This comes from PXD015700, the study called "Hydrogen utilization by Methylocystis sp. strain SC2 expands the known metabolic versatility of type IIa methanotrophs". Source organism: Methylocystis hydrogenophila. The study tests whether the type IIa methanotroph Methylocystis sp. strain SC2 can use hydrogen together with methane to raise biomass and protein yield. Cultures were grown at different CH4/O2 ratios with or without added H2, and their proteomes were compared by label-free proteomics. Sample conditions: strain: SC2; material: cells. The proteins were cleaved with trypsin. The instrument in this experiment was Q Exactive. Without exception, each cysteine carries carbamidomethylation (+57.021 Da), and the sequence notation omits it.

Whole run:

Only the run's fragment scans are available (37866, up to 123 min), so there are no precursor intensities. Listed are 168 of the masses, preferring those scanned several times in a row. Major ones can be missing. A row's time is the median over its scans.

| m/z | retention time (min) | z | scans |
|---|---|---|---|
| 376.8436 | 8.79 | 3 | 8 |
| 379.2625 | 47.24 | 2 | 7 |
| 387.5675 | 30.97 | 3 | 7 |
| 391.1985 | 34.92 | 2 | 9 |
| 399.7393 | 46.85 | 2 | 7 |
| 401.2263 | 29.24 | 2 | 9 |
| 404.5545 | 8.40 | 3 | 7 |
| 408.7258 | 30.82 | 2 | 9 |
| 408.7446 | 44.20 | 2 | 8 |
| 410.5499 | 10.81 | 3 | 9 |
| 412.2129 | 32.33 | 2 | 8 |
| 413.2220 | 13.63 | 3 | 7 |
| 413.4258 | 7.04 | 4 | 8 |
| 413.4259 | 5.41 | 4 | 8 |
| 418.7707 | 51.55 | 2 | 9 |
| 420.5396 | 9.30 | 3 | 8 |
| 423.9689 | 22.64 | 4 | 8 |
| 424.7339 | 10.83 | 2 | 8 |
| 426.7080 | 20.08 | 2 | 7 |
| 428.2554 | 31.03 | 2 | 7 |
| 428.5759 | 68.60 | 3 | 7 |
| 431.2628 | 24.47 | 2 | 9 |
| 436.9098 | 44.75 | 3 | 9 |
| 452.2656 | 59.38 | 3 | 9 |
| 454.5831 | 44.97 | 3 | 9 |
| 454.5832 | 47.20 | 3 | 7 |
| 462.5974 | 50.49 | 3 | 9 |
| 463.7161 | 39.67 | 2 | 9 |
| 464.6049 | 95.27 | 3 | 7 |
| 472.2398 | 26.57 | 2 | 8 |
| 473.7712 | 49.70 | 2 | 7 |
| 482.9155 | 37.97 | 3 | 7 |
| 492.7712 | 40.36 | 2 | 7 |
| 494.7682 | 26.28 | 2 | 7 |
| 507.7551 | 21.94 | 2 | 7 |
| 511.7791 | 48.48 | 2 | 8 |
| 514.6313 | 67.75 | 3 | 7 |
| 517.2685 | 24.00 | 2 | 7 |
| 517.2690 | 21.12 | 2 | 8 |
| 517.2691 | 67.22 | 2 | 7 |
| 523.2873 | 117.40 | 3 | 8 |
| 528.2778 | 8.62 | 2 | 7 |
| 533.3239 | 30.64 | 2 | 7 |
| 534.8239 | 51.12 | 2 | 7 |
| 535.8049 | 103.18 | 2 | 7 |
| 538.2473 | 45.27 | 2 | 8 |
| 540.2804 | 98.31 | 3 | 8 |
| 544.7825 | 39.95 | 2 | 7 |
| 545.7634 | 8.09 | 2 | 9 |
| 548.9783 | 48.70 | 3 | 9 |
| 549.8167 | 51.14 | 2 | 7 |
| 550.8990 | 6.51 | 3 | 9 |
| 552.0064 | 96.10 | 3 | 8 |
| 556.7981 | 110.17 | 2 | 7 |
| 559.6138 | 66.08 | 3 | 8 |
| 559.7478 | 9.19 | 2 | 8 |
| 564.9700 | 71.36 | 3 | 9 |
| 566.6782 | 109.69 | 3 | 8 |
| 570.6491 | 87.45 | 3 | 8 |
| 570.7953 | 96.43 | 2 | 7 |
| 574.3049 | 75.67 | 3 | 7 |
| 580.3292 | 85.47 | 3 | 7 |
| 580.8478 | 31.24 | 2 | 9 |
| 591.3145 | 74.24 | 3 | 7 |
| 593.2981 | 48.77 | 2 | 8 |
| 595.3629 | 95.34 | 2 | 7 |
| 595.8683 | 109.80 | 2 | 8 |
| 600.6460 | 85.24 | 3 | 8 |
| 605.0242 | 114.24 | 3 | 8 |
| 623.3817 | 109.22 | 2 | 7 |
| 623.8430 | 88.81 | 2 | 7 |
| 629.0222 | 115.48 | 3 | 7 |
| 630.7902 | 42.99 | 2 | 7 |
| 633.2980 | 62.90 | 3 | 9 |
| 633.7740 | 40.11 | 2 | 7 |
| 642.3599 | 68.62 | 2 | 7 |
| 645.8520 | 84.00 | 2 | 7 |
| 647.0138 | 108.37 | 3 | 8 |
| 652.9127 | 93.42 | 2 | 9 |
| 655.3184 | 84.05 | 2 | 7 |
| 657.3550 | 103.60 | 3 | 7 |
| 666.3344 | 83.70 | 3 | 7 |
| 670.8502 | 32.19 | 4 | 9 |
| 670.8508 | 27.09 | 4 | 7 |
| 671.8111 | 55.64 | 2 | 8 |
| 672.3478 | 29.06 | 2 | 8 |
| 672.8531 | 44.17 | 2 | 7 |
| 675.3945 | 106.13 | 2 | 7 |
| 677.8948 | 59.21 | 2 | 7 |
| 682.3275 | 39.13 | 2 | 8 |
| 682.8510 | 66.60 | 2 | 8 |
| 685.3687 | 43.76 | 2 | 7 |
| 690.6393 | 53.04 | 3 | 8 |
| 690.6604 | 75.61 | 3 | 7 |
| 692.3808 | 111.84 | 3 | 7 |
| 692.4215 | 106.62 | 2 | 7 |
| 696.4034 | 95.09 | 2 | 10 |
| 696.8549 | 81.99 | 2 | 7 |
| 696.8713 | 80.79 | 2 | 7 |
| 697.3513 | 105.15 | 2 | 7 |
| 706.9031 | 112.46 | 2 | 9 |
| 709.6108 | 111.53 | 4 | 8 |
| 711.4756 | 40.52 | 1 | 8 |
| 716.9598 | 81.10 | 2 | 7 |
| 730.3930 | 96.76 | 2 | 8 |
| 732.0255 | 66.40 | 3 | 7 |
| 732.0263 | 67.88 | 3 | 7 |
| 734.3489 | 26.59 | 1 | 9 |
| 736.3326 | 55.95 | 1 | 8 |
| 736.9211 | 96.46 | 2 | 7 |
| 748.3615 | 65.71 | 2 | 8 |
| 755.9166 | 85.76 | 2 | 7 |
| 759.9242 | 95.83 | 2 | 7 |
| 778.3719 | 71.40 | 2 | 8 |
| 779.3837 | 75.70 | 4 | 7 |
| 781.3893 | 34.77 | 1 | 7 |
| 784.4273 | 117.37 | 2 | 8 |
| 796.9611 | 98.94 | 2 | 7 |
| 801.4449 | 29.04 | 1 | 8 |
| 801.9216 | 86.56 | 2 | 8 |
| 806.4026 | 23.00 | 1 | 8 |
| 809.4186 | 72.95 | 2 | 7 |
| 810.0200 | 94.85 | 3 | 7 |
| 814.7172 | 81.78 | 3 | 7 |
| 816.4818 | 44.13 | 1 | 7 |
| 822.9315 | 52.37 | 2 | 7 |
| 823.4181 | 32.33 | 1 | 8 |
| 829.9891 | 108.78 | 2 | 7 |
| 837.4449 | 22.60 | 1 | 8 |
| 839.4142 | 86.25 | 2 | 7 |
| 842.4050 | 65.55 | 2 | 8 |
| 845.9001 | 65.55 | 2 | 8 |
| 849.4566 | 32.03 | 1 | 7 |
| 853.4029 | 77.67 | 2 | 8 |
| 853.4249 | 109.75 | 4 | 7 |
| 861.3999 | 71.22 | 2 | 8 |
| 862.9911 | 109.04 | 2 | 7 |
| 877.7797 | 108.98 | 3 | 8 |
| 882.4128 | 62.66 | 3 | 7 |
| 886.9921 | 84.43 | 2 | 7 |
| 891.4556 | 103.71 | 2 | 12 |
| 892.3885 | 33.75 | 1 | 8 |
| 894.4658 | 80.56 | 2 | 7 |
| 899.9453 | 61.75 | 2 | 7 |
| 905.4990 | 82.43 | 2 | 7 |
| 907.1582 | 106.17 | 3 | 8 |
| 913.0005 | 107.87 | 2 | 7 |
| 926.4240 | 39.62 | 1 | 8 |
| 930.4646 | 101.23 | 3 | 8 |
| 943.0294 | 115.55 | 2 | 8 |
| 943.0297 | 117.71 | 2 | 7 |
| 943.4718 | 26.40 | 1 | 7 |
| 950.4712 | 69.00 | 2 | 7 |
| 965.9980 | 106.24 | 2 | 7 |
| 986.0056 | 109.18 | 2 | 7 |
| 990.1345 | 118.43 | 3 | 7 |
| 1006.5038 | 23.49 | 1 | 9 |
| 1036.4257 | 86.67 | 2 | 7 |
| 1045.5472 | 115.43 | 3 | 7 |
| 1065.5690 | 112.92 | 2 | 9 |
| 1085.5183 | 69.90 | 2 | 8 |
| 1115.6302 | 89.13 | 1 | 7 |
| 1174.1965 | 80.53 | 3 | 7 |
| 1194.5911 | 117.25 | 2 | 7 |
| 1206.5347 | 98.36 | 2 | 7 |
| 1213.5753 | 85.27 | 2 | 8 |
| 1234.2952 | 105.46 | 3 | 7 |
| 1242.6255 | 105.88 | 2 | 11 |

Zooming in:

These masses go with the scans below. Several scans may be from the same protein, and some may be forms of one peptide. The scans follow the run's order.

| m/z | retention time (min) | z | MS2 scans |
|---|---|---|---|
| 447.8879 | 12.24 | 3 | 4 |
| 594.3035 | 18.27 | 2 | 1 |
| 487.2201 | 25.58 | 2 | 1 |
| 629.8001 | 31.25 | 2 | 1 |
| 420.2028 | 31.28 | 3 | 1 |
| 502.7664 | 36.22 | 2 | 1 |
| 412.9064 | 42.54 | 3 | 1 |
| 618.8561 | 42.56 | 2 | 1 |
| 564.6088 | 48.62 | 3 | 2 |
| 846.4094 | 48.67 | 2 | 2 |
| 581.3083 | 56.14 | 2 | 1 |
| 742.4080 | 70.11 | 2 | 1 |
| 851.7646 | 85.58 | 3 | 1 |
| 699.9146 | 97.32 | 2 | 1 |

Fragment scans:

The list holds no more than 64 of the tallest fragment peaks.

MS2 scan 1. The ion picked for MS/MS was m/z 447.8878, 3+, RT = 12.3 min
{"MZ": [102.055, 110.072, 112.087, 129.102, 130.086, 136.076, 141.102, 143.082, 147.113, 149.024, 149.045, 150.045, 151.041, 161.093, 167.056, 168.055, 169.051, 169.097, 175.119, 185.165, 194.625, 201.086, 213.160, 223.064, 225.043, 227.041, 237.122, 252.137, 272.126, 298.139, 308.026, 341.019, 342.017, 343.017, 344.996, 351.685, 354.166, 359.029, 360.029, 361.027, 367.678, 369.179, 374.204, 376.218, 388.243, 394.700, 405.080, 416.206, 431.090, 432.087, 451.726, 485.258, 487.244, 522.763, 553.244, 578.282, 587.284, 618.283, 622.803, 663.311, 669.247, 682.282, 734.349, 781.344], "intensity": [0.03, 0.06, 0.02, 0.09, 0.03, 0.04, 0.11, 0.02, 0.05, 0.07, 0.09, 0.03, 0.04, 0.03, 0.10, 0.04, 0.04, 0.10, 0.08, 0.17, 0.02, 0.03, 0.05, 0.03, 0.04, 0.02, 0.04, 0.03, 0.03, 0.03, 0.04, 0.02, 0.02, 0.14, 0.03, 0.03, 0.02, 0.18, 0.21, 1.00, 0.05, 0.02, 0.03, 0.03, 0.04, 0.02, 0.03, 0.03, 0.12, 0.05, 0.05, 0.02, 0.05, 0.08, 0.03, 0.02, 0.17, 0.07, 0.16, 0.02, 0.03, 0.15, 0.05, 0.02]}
Fragment matches: none made
Proposed peptide: no reliable match

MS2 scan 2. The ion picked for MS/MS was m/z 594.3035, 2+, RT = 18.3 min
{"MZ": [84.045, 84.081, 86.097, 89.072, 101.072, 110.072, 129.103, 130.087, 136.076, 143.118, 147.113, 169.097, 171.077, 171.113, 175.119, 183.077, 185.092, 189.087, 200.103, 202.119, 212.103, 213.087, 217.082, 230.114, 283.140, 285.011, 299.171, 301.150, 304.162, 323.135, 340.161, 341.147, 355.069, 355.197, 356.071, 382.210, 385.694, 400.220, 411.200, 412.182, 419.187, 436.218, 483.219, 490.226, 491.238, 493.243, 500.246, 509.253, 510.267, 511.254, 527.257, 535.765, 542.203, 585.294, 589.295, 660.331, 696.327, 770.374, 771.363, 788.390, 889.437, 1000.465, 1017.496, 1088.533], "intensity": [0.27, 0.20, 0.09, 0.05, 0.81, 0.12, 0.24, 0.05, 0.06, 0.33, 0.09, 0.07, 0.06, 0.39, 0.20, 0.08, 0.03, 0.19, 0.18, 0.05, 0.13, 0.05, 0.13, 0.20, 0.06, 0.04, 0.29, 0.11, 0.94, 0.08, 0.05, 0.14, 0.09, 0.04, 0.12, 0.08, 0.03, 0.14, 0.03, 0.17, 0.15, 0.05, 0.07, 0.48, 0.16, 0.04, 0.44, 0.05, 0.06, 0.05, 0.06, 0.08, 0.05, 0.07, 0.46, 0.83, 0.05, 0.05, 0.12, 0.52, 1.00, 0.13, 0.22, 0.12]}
Fragment matches: none made
Proposed peptide: not identified

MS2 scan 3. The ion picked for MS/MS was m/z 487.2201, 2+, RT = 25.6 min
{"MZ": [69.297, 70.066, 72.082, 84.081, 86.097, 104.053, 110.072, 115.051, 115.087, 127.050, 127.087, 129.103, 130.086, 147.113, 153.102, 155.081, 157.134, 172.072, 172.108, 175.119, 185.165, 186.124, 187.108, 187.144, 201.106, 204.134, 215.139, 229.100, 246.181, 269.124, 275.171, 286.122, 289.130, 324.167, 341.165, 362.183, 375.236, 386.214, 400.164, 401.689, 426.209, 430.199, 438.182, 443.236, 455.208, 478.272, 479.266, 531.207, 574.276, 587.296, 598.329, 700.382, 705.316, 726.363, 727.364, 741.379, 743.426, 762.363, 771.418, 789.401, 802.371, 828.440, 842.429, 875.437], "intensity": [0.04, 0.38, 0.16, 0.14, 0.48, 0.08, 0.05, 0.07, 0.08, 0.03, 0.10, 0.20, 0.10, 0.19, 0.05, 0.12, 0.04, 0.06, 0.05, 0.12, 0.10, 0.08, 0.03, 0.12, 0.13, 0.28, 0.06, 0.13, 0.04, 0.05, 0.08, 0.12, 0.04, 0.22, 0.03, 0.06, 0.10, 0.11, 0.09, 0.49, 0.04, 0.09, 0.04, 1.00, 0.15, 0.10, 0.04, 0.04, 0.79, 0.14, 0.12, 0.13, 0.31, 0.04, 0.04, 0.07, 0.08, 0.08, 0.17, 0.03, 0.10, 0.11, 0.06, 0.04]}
Fragment matches:
- y1 +R, 175.119
- y4 +GGP, 386.214
- y5 +G, 443.236
- y6 +M, 574.276
- y7 +M, 705.316
- y8 +P, 802.371
- y8 2+, 401.689
- y9 2+ +G, 430.199
- b2 +GG, 115.051
- b3 +G, 172.072
- b4 +P, 269.124
- b5 +M, 400.164
- b6 +M, 531.207
- y5-NH3, 426.209
- int. GP-CO, 127.087
- int. GP, 155.081
- int. PM-CO, 201.106
- int. PM, 229.100
- int. GPM, 286.122
- imm(P), 70.066
- imm(M), 104.053
Proposed peptide: GGGPMMGGGPR
ID confidence: 99%
Could also be: none found
Source protein: Metalloprotease (F7D13_11960, A0ABX6EIW4, Methylocystis rosea)

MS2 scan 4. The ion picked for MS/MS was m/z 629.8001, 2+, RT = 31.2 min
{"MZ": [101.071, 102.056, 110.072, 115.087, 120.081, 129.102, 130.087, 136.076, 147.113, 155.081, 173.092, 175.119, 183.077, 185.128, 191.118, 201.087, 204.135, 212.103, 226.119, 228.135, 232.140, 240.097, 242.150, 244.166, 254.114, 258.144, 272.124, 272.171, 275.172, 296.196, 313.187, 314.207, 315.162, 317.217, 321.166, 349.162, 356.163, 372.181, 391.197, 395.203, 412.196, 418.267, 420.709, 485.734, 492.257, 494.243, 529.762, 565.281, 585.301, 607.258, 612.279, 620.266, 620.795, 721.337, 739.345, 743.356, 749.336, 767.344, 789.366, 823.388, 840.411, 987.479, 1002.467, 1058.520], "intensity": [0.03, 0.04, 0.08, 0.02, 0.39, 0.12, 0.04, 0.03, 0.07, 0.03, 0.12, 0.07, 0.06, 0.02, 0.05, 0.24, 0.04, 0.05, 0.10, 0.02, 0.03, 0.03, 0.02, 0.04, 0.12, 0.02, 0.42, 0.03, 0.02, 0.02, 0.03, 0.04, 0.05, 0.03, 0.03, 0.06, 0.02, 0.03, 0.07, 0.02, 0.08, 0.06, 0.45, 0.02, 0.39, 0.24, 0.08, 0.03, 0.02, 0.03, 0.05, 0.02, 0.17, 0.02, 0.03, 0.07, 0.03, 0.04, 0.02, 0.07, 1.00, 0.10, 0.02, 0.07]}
Fragment matches:
- y1 +R, 175.119
- y2 +G, 232.140
- y3 +Y, 395.203
- y4 +P, 492.257
- y5 2+ +H, 315.162
- y6 +N, 743.356
- y6 2+, 372.181
- y7 +P, 840.411
- y7 2+, 420.709
- y8 +F, 987.479
- y8 2+, 494.243
- y9 +A, 1058.520
- y9 2+, 529.762
- y10 2+ +A, 565.281
- b2 +EA, 201.087
- b3 +A, 272.124
- b7, 767.344
- y7-NH3, 823.388
- y7-NH3 2+, 412.196
- y8-NH3 2+, 485.734
- b2-H2O, 183.077
- b3-H2O, 254.114
- b6-H2O, 612.279
- b7-H2O, 749.336
- a1, 102.056
- a2, 173.092
- p-H2O 2+, 620.795
- int. PN, 212.103
- int. PNH, 349.162
- imm(H), 110.072
- imm(F), 120.081
- imm(Y), 136.076
Proposed peptide: EAAFPNHPYGR
ID confidence: 99%
Could also be: none found
Source protein: Insulinase family protein (EHO51_12885, A0A3G8M6D6, Methylocystis rosea)

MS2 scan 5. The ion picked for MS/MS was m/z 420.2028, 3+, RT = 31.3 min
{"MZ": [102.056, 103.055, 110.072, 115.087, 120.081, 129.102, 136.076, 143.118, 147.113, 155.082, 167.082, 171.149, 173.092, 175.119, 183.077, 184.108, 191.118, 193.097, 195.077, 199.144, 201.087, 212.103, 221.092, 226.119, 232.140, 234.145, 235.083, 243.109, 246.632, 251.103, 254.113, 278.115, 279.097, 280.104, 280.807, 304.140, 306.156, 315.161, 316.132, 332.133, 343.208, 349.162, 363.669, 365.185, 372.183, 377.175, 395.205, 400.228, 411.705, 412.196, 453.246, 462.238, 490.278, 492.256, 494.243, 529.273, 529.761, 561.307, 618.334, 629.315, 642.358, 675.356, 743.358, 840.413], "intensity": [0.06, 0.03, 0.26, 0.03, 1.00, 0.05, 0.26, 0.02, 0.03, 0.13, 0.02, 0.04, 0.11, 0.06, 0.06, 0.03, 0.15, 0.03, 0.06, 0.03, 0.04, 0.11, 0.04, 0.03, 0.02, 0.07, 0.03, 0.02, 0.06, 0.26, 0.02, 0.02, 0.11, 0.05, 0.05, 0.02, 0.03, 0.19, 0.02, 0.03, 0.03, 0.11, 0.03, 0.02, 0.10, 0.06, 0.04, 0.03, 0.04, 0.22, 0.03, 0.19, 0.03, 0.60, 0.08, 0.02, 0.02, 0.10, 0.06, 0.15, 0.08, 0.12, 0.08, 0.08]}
Same neutral mass as scan 4, at another charge and at about the same time. Shared peaks include that scan's y3, y4, y5 2+, y6, y6 2+, y7, y8 2+ and y9 2+.
Fragment matches:
- y1 +R, 175.119
- y2 +G, 232.140
- y3 +Y, 395.205
- y4 +P, 492.256
- y4 2+, 246.632
- y5 +H, 629.315
- y5 2+, 315.161
- y6 +N, 743.358
- y6 2+, 372.183
- y7 +P, 840.413
- y8 2+ +F, 494.243
- y9 2+ +A, 529.761
- b2 +EA, 201.087
- y6-NH3 2+, 363.669
- y7-NH3 2+, 412.196
- b2-H2O, 183.077
- b3-H2O, 254.113
- a1, 102.056
- a2, 173.092
- int. PN-CO, 184.108
- int. YG-CO, 193.097
- int. PN, 212.103
- int. YG, 221.092
- int. PNH, 349.162
- imm(H), 110.072
- imm(F), 120.081
- imm(Y), 136.076
Proposed peptide: EAAFPNHPYGR
ID confidence: 99%
Could also be: none found
Source protein: Insulinase family protein (EHO51_12885, A0A3G8M6D6, Methylocystis rosea)

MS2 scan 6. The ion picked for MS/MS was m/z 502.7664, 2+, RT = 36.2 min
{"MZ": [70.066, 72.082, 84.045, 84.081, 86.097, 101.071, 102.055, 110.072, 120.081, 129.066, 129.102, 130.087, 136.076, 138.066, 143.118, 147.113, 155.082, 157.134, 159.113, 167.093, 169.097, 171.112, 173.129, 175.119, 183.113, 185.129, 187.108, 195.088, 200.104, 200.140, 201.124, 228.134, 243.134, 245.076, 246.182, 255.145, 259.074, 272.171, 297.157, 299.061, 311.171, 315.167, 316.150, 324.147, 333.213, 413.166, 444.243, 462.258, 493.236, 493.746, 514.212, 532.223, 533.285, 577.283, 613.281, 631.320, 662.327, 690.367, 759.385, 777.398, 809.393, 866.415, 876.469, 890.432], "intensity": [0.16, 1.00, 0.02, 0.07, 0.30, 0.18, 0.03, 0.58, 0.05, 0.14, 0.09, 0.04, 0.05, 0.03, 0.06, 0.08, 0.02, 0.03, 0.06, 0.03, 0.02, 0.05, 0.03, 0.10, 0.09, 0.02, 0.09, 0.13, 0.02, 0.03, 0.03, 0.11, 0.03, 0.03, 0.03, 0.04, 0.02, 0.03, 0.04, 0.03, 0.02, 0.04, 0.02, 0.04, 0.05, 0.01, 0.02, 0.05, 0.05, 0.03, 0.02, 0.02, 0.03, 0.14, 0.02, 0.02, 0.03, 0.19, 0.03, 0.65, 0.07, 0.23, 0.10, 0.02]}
Fragment matches:
- y1 +K, 147.113
- y2 +V, 246.182
- y3 +S, 333.213
- y4 +E, 462.258
- y5 +D, 577.283
- y6 +L, 690.367
- y7 +S, 777.398
- y8 +V, 876.469
- b2 +GA, 129.066
- b3 +V, 228.134
- b4 +S, 315.167
- y1-H2O, 129.102
- y1-NH3, 130.087
- y4-H2O, 444.243
- y7-H2O, 759.385
- b4-H2O, 297.157
- a2, 101.071
- a3, 200.140
- int. AV-CO, 143.118
- int. VS-CO, 159.113
- int. VS-H2O, 169.097
- int. AV, 171.112
- int. SL-CO, 173.129
- int. SL-H2O, 183.113
- int. VS, 187.108
- int. SL, 201.124
- int. DE, 245.076
- int. SLD, 316.150
- imm(V), 72.082
- imm(E-H2O), 84.045
- imm(K-NH3), 84.081
- imm(L/I), 86.097
- imm(E), 102.055
Proposed peptide: GAVSLDESVK
ID confidence: 99%
Could also be: none found
Source protein: Exodeoxyribonuclease 7 small subunit (xseB, A0A3G8M1Y3, Methylocystis rosea)
Looks chimeric with: HGFENFPR (2+, m/z 502.24): y1 175.119, b2 195.088, y2 272.171, y4 533.285, y5 662.327, y6 809.393, y7 866.415

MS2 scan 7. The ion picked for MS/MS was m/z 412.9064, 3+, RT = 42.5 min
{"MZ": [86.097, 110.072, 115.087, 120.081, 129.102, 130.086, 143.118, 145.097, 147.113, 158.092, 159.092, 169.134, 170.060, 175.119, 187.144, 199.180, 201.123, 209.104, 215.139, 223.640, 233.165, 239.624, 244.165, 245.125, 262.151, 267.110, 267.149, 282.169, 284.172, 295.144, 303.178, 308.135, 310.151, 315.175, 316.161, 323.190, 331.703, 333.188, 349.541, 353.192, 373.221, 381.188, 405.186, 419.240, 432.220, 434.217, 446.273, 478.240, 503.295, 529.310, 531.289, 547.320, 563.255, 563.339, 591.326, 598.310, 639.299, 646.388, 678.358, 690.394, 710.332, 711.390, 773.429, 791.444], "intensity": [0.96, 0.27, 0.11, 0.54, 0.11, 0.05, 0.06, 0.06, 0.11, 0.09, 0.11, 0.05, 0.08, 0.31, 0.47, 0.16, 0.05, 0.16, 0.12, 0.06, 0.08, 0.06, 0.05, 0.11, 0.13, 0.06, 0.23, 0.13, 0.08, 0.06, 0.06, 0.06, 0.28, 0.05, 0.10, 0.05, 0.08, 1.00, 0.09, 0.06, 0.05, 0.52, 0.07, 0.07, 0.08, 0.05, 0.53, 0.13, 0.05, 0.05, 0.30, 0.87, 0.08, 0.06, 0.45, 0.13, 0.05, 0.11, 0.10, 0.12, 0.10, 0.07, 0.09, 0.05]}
Fragment matches:
- y1 +R, 175.119
- y2 +S, 262.151
- y3 +A, 333.188
- y4 +I, 446.273
- y4 2+, 223.640
- y5 +T, 547.320
- y6 +V, 646.388
- b3 +TAH, 310.151
- b4 +A, 381.188
- b5 +P, 478.240
- b5 2+, 239.624
- b6 +I, 591.326
- b7 +V, 690.394
- b8 +T, 791.444
- y1-NH3, 158.092
- y2-NH3, 245.125
- y3-H2O, 315.175
- y3-NH3, 316.161
- y5-H2O, 529.310
- b8-H2O, 773.429
- a2, 145.097
- a4, 353.192
- int. TI-CO, 187.144
- int. VT, 201.123
- int. AH, 209.104
- int. TI, 215.139
- int. HAPI, 419.240
- imm(L/I), 86.097
- imm(H), 110.072
Proposed peptide: TAHAPIVTIASR
ID confidence: 99%
Could also be: none found
Source protein: Insulinase family protein (EHO51_12885, A0A3G8M6D6, Methylocystis rosea)

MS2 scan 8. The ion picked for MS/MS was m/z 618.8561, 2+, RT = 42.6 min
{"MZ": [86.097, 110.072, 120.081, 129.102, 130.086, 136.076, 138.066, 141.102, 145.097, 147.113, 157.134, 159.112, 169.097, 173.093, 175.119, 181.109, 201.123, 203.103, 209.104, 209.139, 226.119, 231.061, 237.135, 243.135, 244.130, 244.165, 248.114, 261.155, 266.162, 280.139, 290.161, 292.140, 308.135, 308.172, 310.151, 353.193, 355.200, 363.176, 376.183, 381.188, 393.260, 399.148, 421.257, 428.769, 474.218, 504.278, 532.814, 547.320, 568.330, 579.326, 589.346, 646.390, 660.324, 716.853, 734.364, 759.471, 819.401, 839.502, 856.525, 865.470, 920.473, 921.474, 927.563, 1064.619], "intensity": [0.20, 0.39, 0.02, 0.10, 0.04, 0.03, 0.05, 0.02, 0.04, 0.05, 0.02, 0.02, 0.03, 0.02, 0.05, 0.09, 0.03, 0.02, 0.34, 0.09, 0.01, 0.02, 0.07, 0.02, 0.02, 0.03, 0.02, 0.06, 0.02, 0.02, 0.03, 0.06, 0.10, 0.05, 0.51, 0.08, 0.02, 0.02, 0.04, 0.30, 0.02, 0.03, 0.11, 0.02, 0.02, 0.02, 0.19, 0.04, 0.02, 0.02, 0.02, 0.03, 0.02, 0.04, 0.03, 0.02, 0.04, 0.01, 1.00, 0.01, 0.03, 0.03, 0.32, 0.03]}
The same neutral mass as scan 7, in a different charge state and at about the same time. The peaks in common include scan 7's b3, b4, y1, y5 and y6.
Fragment matches:
- y1 +R, 175.119
- y5, 547.320
- y6 +V, 646.390
- y7 +I, 759.471
- y8 +P, 856.525
- y8 2+, 428.769
- y9 +A, 927.563
- y10 +H, 1064.619
- y10 2+, 532.814
- y11 2+ +A, 568.330
- b2 +TA, 173.093
- b3 +H, 310.151
- b4 +A, 381.188
- y8-NH3, 839.502
- b3-H2O, 292.140
- b4-H2O, 363.176
- a2, 145.097
- a4, 353.193
- int. AP-CO, 141.102
- int. AP, 169.097
- int. AH-CO, 181.109
- int. VT, 201.123
- int. AH, 209.104
- int. AHA, 280.139
- imm(L/I), 86.097
- imm(H), 110.072
Proposed peptide: TAHAPIVTIASR
ID confidence: 99%
Could also be: none found
Source protein: Insulinase family protein (EHO51_12885, A0A3G8M6D6, Methylocystis rosea)

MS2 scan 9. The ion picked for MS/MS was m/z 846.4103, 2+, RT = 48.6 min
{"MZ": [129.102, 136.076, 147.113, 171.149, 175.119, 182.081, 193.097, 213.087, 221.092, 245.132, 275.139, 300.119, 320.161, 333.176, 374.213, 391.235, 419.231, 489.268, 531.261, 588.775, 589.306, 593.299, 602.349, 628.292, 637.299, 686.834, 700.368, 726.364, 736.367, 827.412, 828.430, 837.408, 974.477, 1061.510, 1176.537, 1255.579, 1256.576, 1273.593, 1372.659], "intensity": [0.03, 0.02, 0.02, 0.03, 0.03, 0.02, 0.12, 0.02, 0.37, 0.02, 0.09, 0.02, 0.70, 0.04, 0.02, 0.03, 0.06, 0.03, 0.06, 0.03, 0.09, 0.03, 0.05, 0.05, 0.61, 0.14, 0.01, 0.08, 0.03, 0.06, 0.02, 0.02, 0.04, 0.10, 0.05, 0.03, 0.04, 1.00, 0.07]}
Fragment matches:
- y1 +R, 175.119
- y3 +AQ, 374.213
- y6 +GSA, 589.306
- y7 +H, 726.364
- y8 +T, 827.412
- y9 +F, 974.477
- y10 +S, 1061.510
- y10 2+, 531.261
- y11 +D, 1176.537
- y11 2+, 588.775
- y12 +P, 1273.593
- y12 2+, 637.299
- y13 +V, 1372.659
- y13 2+, 686.834
- y14 2+ +V, 736.367
- b2 +GY, 221.092
- b3 +V, 320.161
- b4 +V, 419.231
- y12-H2O, 1255.579
- y12-NH3, 1256.576
- y12-H2O 2+, 628.292
- a2, 193.097
- a4, 391.235
- p-H2O 2+, 837.408
- int. PD, 213.087
- int. PDS, 300.119
- imm(Y), 136.076
Proposed peptide: GYVVPDSFTHGSAAQR
ID confidence: 99%
Could also be: none found
Source protein: Metalloprotease (F7D13_11960, A0ABX6EIW4, Methylocystis rosea)

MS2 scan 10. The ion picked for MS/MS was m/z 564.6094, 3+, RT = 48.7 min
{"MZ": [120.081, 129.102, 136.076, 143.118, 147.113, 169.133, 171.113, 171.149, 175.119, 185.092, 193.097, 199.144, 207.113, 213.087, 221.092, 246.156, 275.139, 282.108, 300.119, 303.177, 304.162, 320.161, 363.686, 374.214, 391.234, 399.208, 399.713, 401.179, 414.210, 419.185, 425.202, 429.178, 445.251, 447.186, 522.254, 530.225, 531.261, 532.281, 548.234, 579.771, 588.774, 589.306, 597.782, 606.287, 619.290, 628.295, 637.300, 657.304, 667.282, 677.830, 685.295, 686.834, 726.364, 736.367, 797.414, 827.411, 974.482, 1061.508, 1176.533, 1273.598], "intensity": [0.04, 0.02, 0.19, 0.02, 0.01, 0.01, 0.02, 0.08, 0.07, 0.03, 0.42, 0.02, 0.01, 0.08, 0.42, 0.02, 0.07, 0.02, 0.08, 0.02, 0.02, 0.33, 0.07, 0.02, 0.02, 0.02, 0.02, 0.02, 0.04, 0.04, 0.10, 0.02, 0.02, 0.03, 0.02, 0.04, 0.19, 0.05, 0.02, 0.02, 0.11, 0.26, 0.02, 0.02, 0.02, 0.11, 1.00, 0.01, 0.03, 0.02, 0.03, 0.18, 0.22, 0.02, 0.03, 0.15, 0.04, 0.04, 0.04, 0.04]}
Same neutral mass as scan 9, at another charge and at about the same time. Recurring here: scan 9's y10, y10 2+, y11, y11 2+, y12, y12 2+, y13 2+ and y14 2+.
Fragment matches:
- y1 +R, 175.119
- y2 +Q, 303.177
- y3 +A, 374.214
- y4 +A, 445.251
- y5 +S, 532.281
- y6 +G, 589.306
- y7 +H, 726.364
- y7 2+, 363.686
- y8 +T, 827.411
- y8 2+, 414.210
- y9 +F, 974.482
- y10 +S, 1061.508
- y10 2+, 531.261
- y11 +D, 1176.533
- y11 2+, 588.774
- y12 +P, 1273.598
- y12 2+, 637.300
- y13 2+ +V, 686.834
- y14 2+ +V, 736.367
- b2 +GY, 221.092
- b3 +V, 320.161
- y10-H2O 2+, 522.254
- y11-H2O 2+, 579.771
- y12-H2O 2+, 628.295
- y13-H2O 2+, 677.830
- a2, 193.097
- int. VV-CO, 171.149
- int. PD-CO, 185.092
- int. VV, 199.144
- int. PD, 213.087
- int. PDS-H2O, 282.108
- int. PDS, 300.119
- int. PDSF, 447.186
- int. PDSFT, 548.234
- int. PDSFTH, 685.295
- imm(F), 120.081
- imm(Y), 136.076
Proposed peptide: GYVVPDSFTHGSAAQR
ID confidence: 99%
Could also be: none found
Source protein: Metalloprotease (F7D13_11960, A0ABX6EIW4, Methylocystis rosea)

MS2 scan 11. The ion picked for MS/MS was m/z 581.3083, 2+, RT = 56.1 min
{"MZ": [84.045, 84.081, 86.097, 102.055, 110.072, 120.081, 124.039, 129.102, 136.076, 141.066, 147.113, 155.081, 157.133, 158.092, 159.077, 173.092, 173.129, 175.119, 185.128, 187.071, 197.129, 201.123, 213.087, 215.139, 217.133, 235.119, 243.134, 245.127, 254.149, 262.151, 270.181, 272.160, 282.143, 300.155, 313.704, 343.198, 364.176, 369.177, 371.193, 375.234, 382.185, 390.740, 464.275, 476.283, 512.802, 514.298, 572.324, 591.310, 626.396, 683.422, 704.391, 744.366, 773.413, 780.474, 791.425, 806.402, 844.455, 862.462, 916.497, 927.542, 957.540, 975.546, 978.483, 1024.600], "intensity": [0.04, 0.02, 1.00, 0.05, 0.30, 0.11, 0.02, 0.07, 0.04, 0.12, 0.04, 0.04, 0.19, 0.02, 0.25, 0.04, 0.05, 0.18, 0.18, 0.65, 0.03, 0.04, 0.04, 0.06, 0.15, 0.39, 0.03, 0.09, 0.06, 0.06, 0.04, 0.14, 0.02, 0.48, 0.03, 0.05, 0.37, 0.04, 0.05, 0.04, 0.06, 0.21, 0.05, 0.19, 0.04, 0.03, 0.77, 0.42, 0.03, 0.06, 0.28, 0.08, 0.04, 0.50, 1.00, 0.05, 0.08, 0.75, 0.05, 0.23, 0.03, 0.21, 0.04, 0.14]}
Fragment matches: none made
Proposed peptide: no confident match

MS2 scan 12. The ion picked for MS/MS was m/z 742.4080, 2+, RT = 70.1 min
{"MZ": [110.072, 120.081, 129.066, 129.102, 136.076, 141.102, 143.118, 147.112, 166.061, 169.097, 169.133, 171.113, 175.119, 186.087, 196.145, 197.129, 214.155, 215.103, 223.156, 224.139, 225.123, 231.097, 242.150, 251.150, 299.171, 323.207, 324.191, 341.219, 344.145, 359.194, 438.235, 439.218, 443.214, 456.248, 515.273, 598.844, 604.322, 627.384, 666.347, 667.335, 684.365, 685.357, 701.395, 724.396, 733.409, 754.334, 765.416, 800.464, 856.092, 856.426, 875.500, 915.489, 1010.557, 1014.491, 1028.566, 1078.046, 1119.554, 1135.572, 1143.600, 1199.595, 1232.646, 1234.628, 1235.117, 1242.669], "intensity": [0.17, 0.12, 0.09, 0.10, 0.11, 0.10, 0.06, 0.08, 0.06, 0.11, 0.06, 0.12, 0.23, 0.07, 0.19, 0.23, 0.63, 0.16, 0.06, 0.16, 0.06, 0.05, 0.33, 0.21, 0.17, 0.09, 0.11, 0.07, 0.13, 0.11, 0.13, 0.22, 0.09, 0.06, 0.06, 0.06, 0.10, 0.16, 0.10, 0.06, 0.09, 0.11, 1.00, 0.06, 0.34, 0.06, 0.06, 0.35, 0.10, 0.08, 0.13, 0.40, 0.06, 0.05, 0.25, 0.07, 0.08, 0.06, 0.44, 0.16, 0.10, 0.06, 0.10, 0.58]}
Fragment matches:
- y1 +R, 175.119
- y6, 701.395
- y7 +V, 800.464
- y8 +D, 915.489
- y9 +L, 1028.566
- y10 +D, 1143.600
- y11 +V, 1242.669
- b2 +QI, 242.150
- b3 +V, 341.219
- b4 +D, 456.248
- y9-H2O, 1010.557
- b2-H2O, 224.139
- b2-NH3, 225.123
- b3-H2O, 323.207
- b3-NH3, 324.191
- b4-H2O, 438.235
- b4-NH3, 439.218
- b6-H2O, 666.347
- b6-NH3, 667.335
- b7-H2O, 765.416
- a2, 214.155
- p-H2O 2+, 733.409
- int. VP-CO, 169.133
- int. VP, 197.129
- int. VD, 215.103
- int. DLD, 344.145
- int. VDLD, 443.214
Proposed peptide: QIVDLDVPQSTIR
ID confidence: 99%
Could also be: none found
Source protein: Insulinase family protein (EHO51_12885, A0A3G8M6D6, Methylocystis rosea)

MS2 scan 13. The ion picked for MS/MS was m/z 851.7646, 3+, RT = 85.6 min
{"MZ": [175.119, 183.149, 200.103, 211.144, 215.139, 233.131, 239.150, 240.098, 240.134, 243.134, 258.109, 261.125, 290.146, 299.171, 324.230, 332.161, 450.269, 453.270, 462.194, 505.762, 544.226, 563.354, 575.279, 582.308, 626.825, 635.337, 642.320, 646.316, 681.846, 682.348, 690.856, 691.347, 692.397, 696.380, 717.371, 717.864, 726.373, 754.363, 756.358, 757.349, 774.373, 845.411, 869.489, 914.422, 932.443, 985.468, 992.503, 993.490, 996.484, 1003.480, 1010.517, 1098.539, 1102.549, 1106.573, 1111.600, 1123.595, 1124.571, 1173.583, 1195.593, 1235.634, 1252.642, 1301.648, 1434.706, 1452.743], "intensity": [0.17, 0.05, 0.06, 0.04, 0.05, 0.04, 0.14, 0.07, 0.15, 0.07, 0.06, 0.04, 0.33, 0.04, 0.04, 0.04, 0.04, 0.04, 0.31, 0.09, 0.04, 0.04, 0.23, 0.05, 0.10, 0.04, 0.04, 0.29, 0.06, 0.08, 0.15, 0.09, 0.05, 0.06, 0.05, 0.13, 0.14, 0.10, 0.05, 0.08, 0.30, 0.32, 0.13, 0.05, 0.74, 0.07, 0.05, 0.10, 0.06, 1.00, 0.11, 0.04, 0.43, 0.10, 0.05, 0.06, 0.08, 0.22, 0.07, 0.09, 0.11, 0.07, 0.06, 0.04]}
Fragment matches:
- y1 +R, 175.119
- y2 +D, 290.146
- y4 +GD, 462.194
- y5 +I, 575.279
- y6 +A, 646.316
- y7 +Q, 774.373
- y8 +A, 845.411
- y9 +S, 932.443
- y10 +A, 1003.480
- y11 +V, 1102.549
- y12 +A, 1173.583
- y13 +Q, 1301.648
- b9, 1010.517
- b9 2+, 505.762
- b10 +I, 1123.595
- b11 +E, 1252.642
- b11 2+, 626.825
- b12 2+ +Q, 690.856
- b13 2+ +A, 726.373
- y7-H2O, 756.358
- y7-NH3, 757.349
- y10-H2O, 985.468
- y13-H2O 2+, 642.320
- b2-H2O, 239.150
- b2-NH3, 240.134
- b4-NH3, 450.269
- b5-NH3, 563.354
- b6-NH3, 692.397
- b9-H2O, 992.503
- b9-NH3, 993.490
- b10-NH3, 1106.573
- b12-H2O 2+, 681.846
- b13-NH3, 1434.706
- b13-H2O 2+, 717.371
- b13-NH3 2+, 717.864
- int. PI-CO, 183.149
- int. QA, 200.103
- int. PI, 211.144
- int. LE-CO, 215.139
- int. EQ-H2O, 240.098
- int. LE, 243.134
- int. EQ, 258.109
- int. QAV, 299.171
- int. PIL, 324.230
- int. PILE, 453.270
- b12-H2O 2+ iso1, 682.348
Proposed peptide: QKPILEEGDIEQAVASAQAIGDDR
ID confidence: 99%
Could also be: none found
Source protein: Metalloprotease (F7D13_11960, A0ABX6EIW4, Methylocystis rosea)

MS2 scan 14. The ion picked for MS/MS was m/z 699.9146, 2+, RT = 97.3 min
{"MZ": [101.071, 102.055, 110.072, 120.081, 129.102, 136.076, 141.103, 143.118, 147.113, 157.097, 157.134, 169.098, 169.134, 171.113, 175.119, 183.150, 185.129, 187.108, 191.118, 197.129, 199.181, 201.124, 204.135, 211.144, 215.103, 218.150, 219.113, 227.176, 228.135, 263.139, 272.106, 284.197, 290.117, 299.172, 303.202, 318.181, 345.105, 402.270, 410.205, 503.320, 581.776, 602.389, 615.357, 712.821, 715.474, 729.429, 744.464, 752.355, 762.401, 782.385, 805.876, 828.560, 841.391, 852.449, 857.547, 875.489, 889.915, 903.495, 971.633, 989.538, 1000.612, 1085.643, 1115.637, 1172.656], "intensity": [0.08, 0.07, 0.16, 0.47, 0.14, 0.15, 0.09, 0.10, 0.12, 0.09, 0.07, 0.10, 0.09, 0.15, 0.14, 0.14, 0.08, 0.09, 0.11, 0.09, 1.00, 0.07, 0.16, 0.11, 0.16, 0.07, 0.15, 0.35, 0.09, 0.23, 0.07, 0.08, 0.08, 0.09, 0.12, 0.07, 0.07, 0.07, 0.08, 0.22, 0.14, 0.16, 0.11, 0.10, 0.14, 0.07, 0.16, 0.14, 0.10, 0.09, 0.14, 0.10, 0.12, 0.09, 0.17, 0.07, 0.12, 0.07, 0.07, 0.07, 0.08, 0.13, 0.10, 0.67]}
Fragment matches:
- y1 +K, 147.113
- y2 +G, 204.135
- y3 +V, 303.202
- y4 +V, 402.270
- y5 +T, 503.320
- y6 +V, 602.389
- y7 +L, 715.474
- y8 +L, 828.560
- y10 +GD, 1000.612
- y11 +D, 1115.637
- y12 +G, 1172.656
- b2 +LL, 227.176
- b3 +G, 284.197
- y1-H2O, 129.102
- y2-NH3, 187.108
- a2, 199.181
- int. GDGD, 345.105
Proposed peptide: LLGDGDLLVTVVGK
ID confidence: 99%
Could also be: none found
Source protein: Insulinase family protein (EHO51_12885, A0A3G8M6D6, Methylocystis rosea)

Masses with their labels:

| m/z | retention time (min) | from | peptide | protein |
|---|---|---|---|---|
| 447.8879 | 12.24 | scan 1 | unknown | - |
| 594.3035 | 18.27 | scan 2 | unknown | - |
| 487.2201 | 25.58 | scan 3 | GGGPMMGGGPR | Metalloprotease (A0ABX6EIW4) |
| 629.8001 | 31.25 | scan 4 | EAAFPNHPYGR | Insulinase family protein (A0A3G8M6D6) |
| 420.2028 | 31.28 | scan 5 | EAAFPNHPYGR | Insulinase family protein (A0A3G8M6D6) |
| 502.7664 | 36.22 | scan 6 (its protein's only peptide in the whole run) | GAVSLDESVK | xseB (rests on one peptide) |
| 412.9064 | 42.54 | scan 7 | TAHAPIVTIASR | Insulinase family protein (A0A3G8M6D6) |
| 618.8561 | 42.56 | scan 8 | TAHAPIVTIASR | Insulinase family protein (A0A3G8M6D6) |
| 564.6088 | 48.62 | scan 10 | GYVVPDSFTHGSAAQR | Metalloprotease (A0ABX6EIW4) |
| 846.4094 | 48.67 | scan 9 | GYVVPDSFTHGSAAQR | Metalloprotease (A0ABX6EIW4) |
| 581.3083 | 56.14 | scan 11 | unknown | - |
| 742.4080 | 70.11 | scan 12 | QIVDLDVPQSTIR | Insulinase family protein (A0A3G8M6D6) |
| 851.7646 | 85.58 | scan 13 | QKPILEEGDIEQAVASAQAIGDDR | Metalloprotease (A0ABX6EIW4) |
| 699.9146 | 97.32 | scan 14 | LLGDGDLLVTVVGK | Insulinase family protein (A0A3G8M6D6) |

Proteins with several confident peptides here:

- Scans 3, 9, 10 and 13: 3 peptides of Metalloprotease (F7D13_11960, A0ABX6EIW4, Methylocystis rosea). These scans cover residues 18-28, 232-255 and 262-277 of its 298 residues.
- Scans 4, 5, 7, 8, 12 and 14: 4 peptides of Insulinase family protein (EHO51_12885, A0A3G8M6D6, Methylocystis rosea). These scans cover residues 2-13, 159-169, 244-256 and 410-423 of its 427 residues.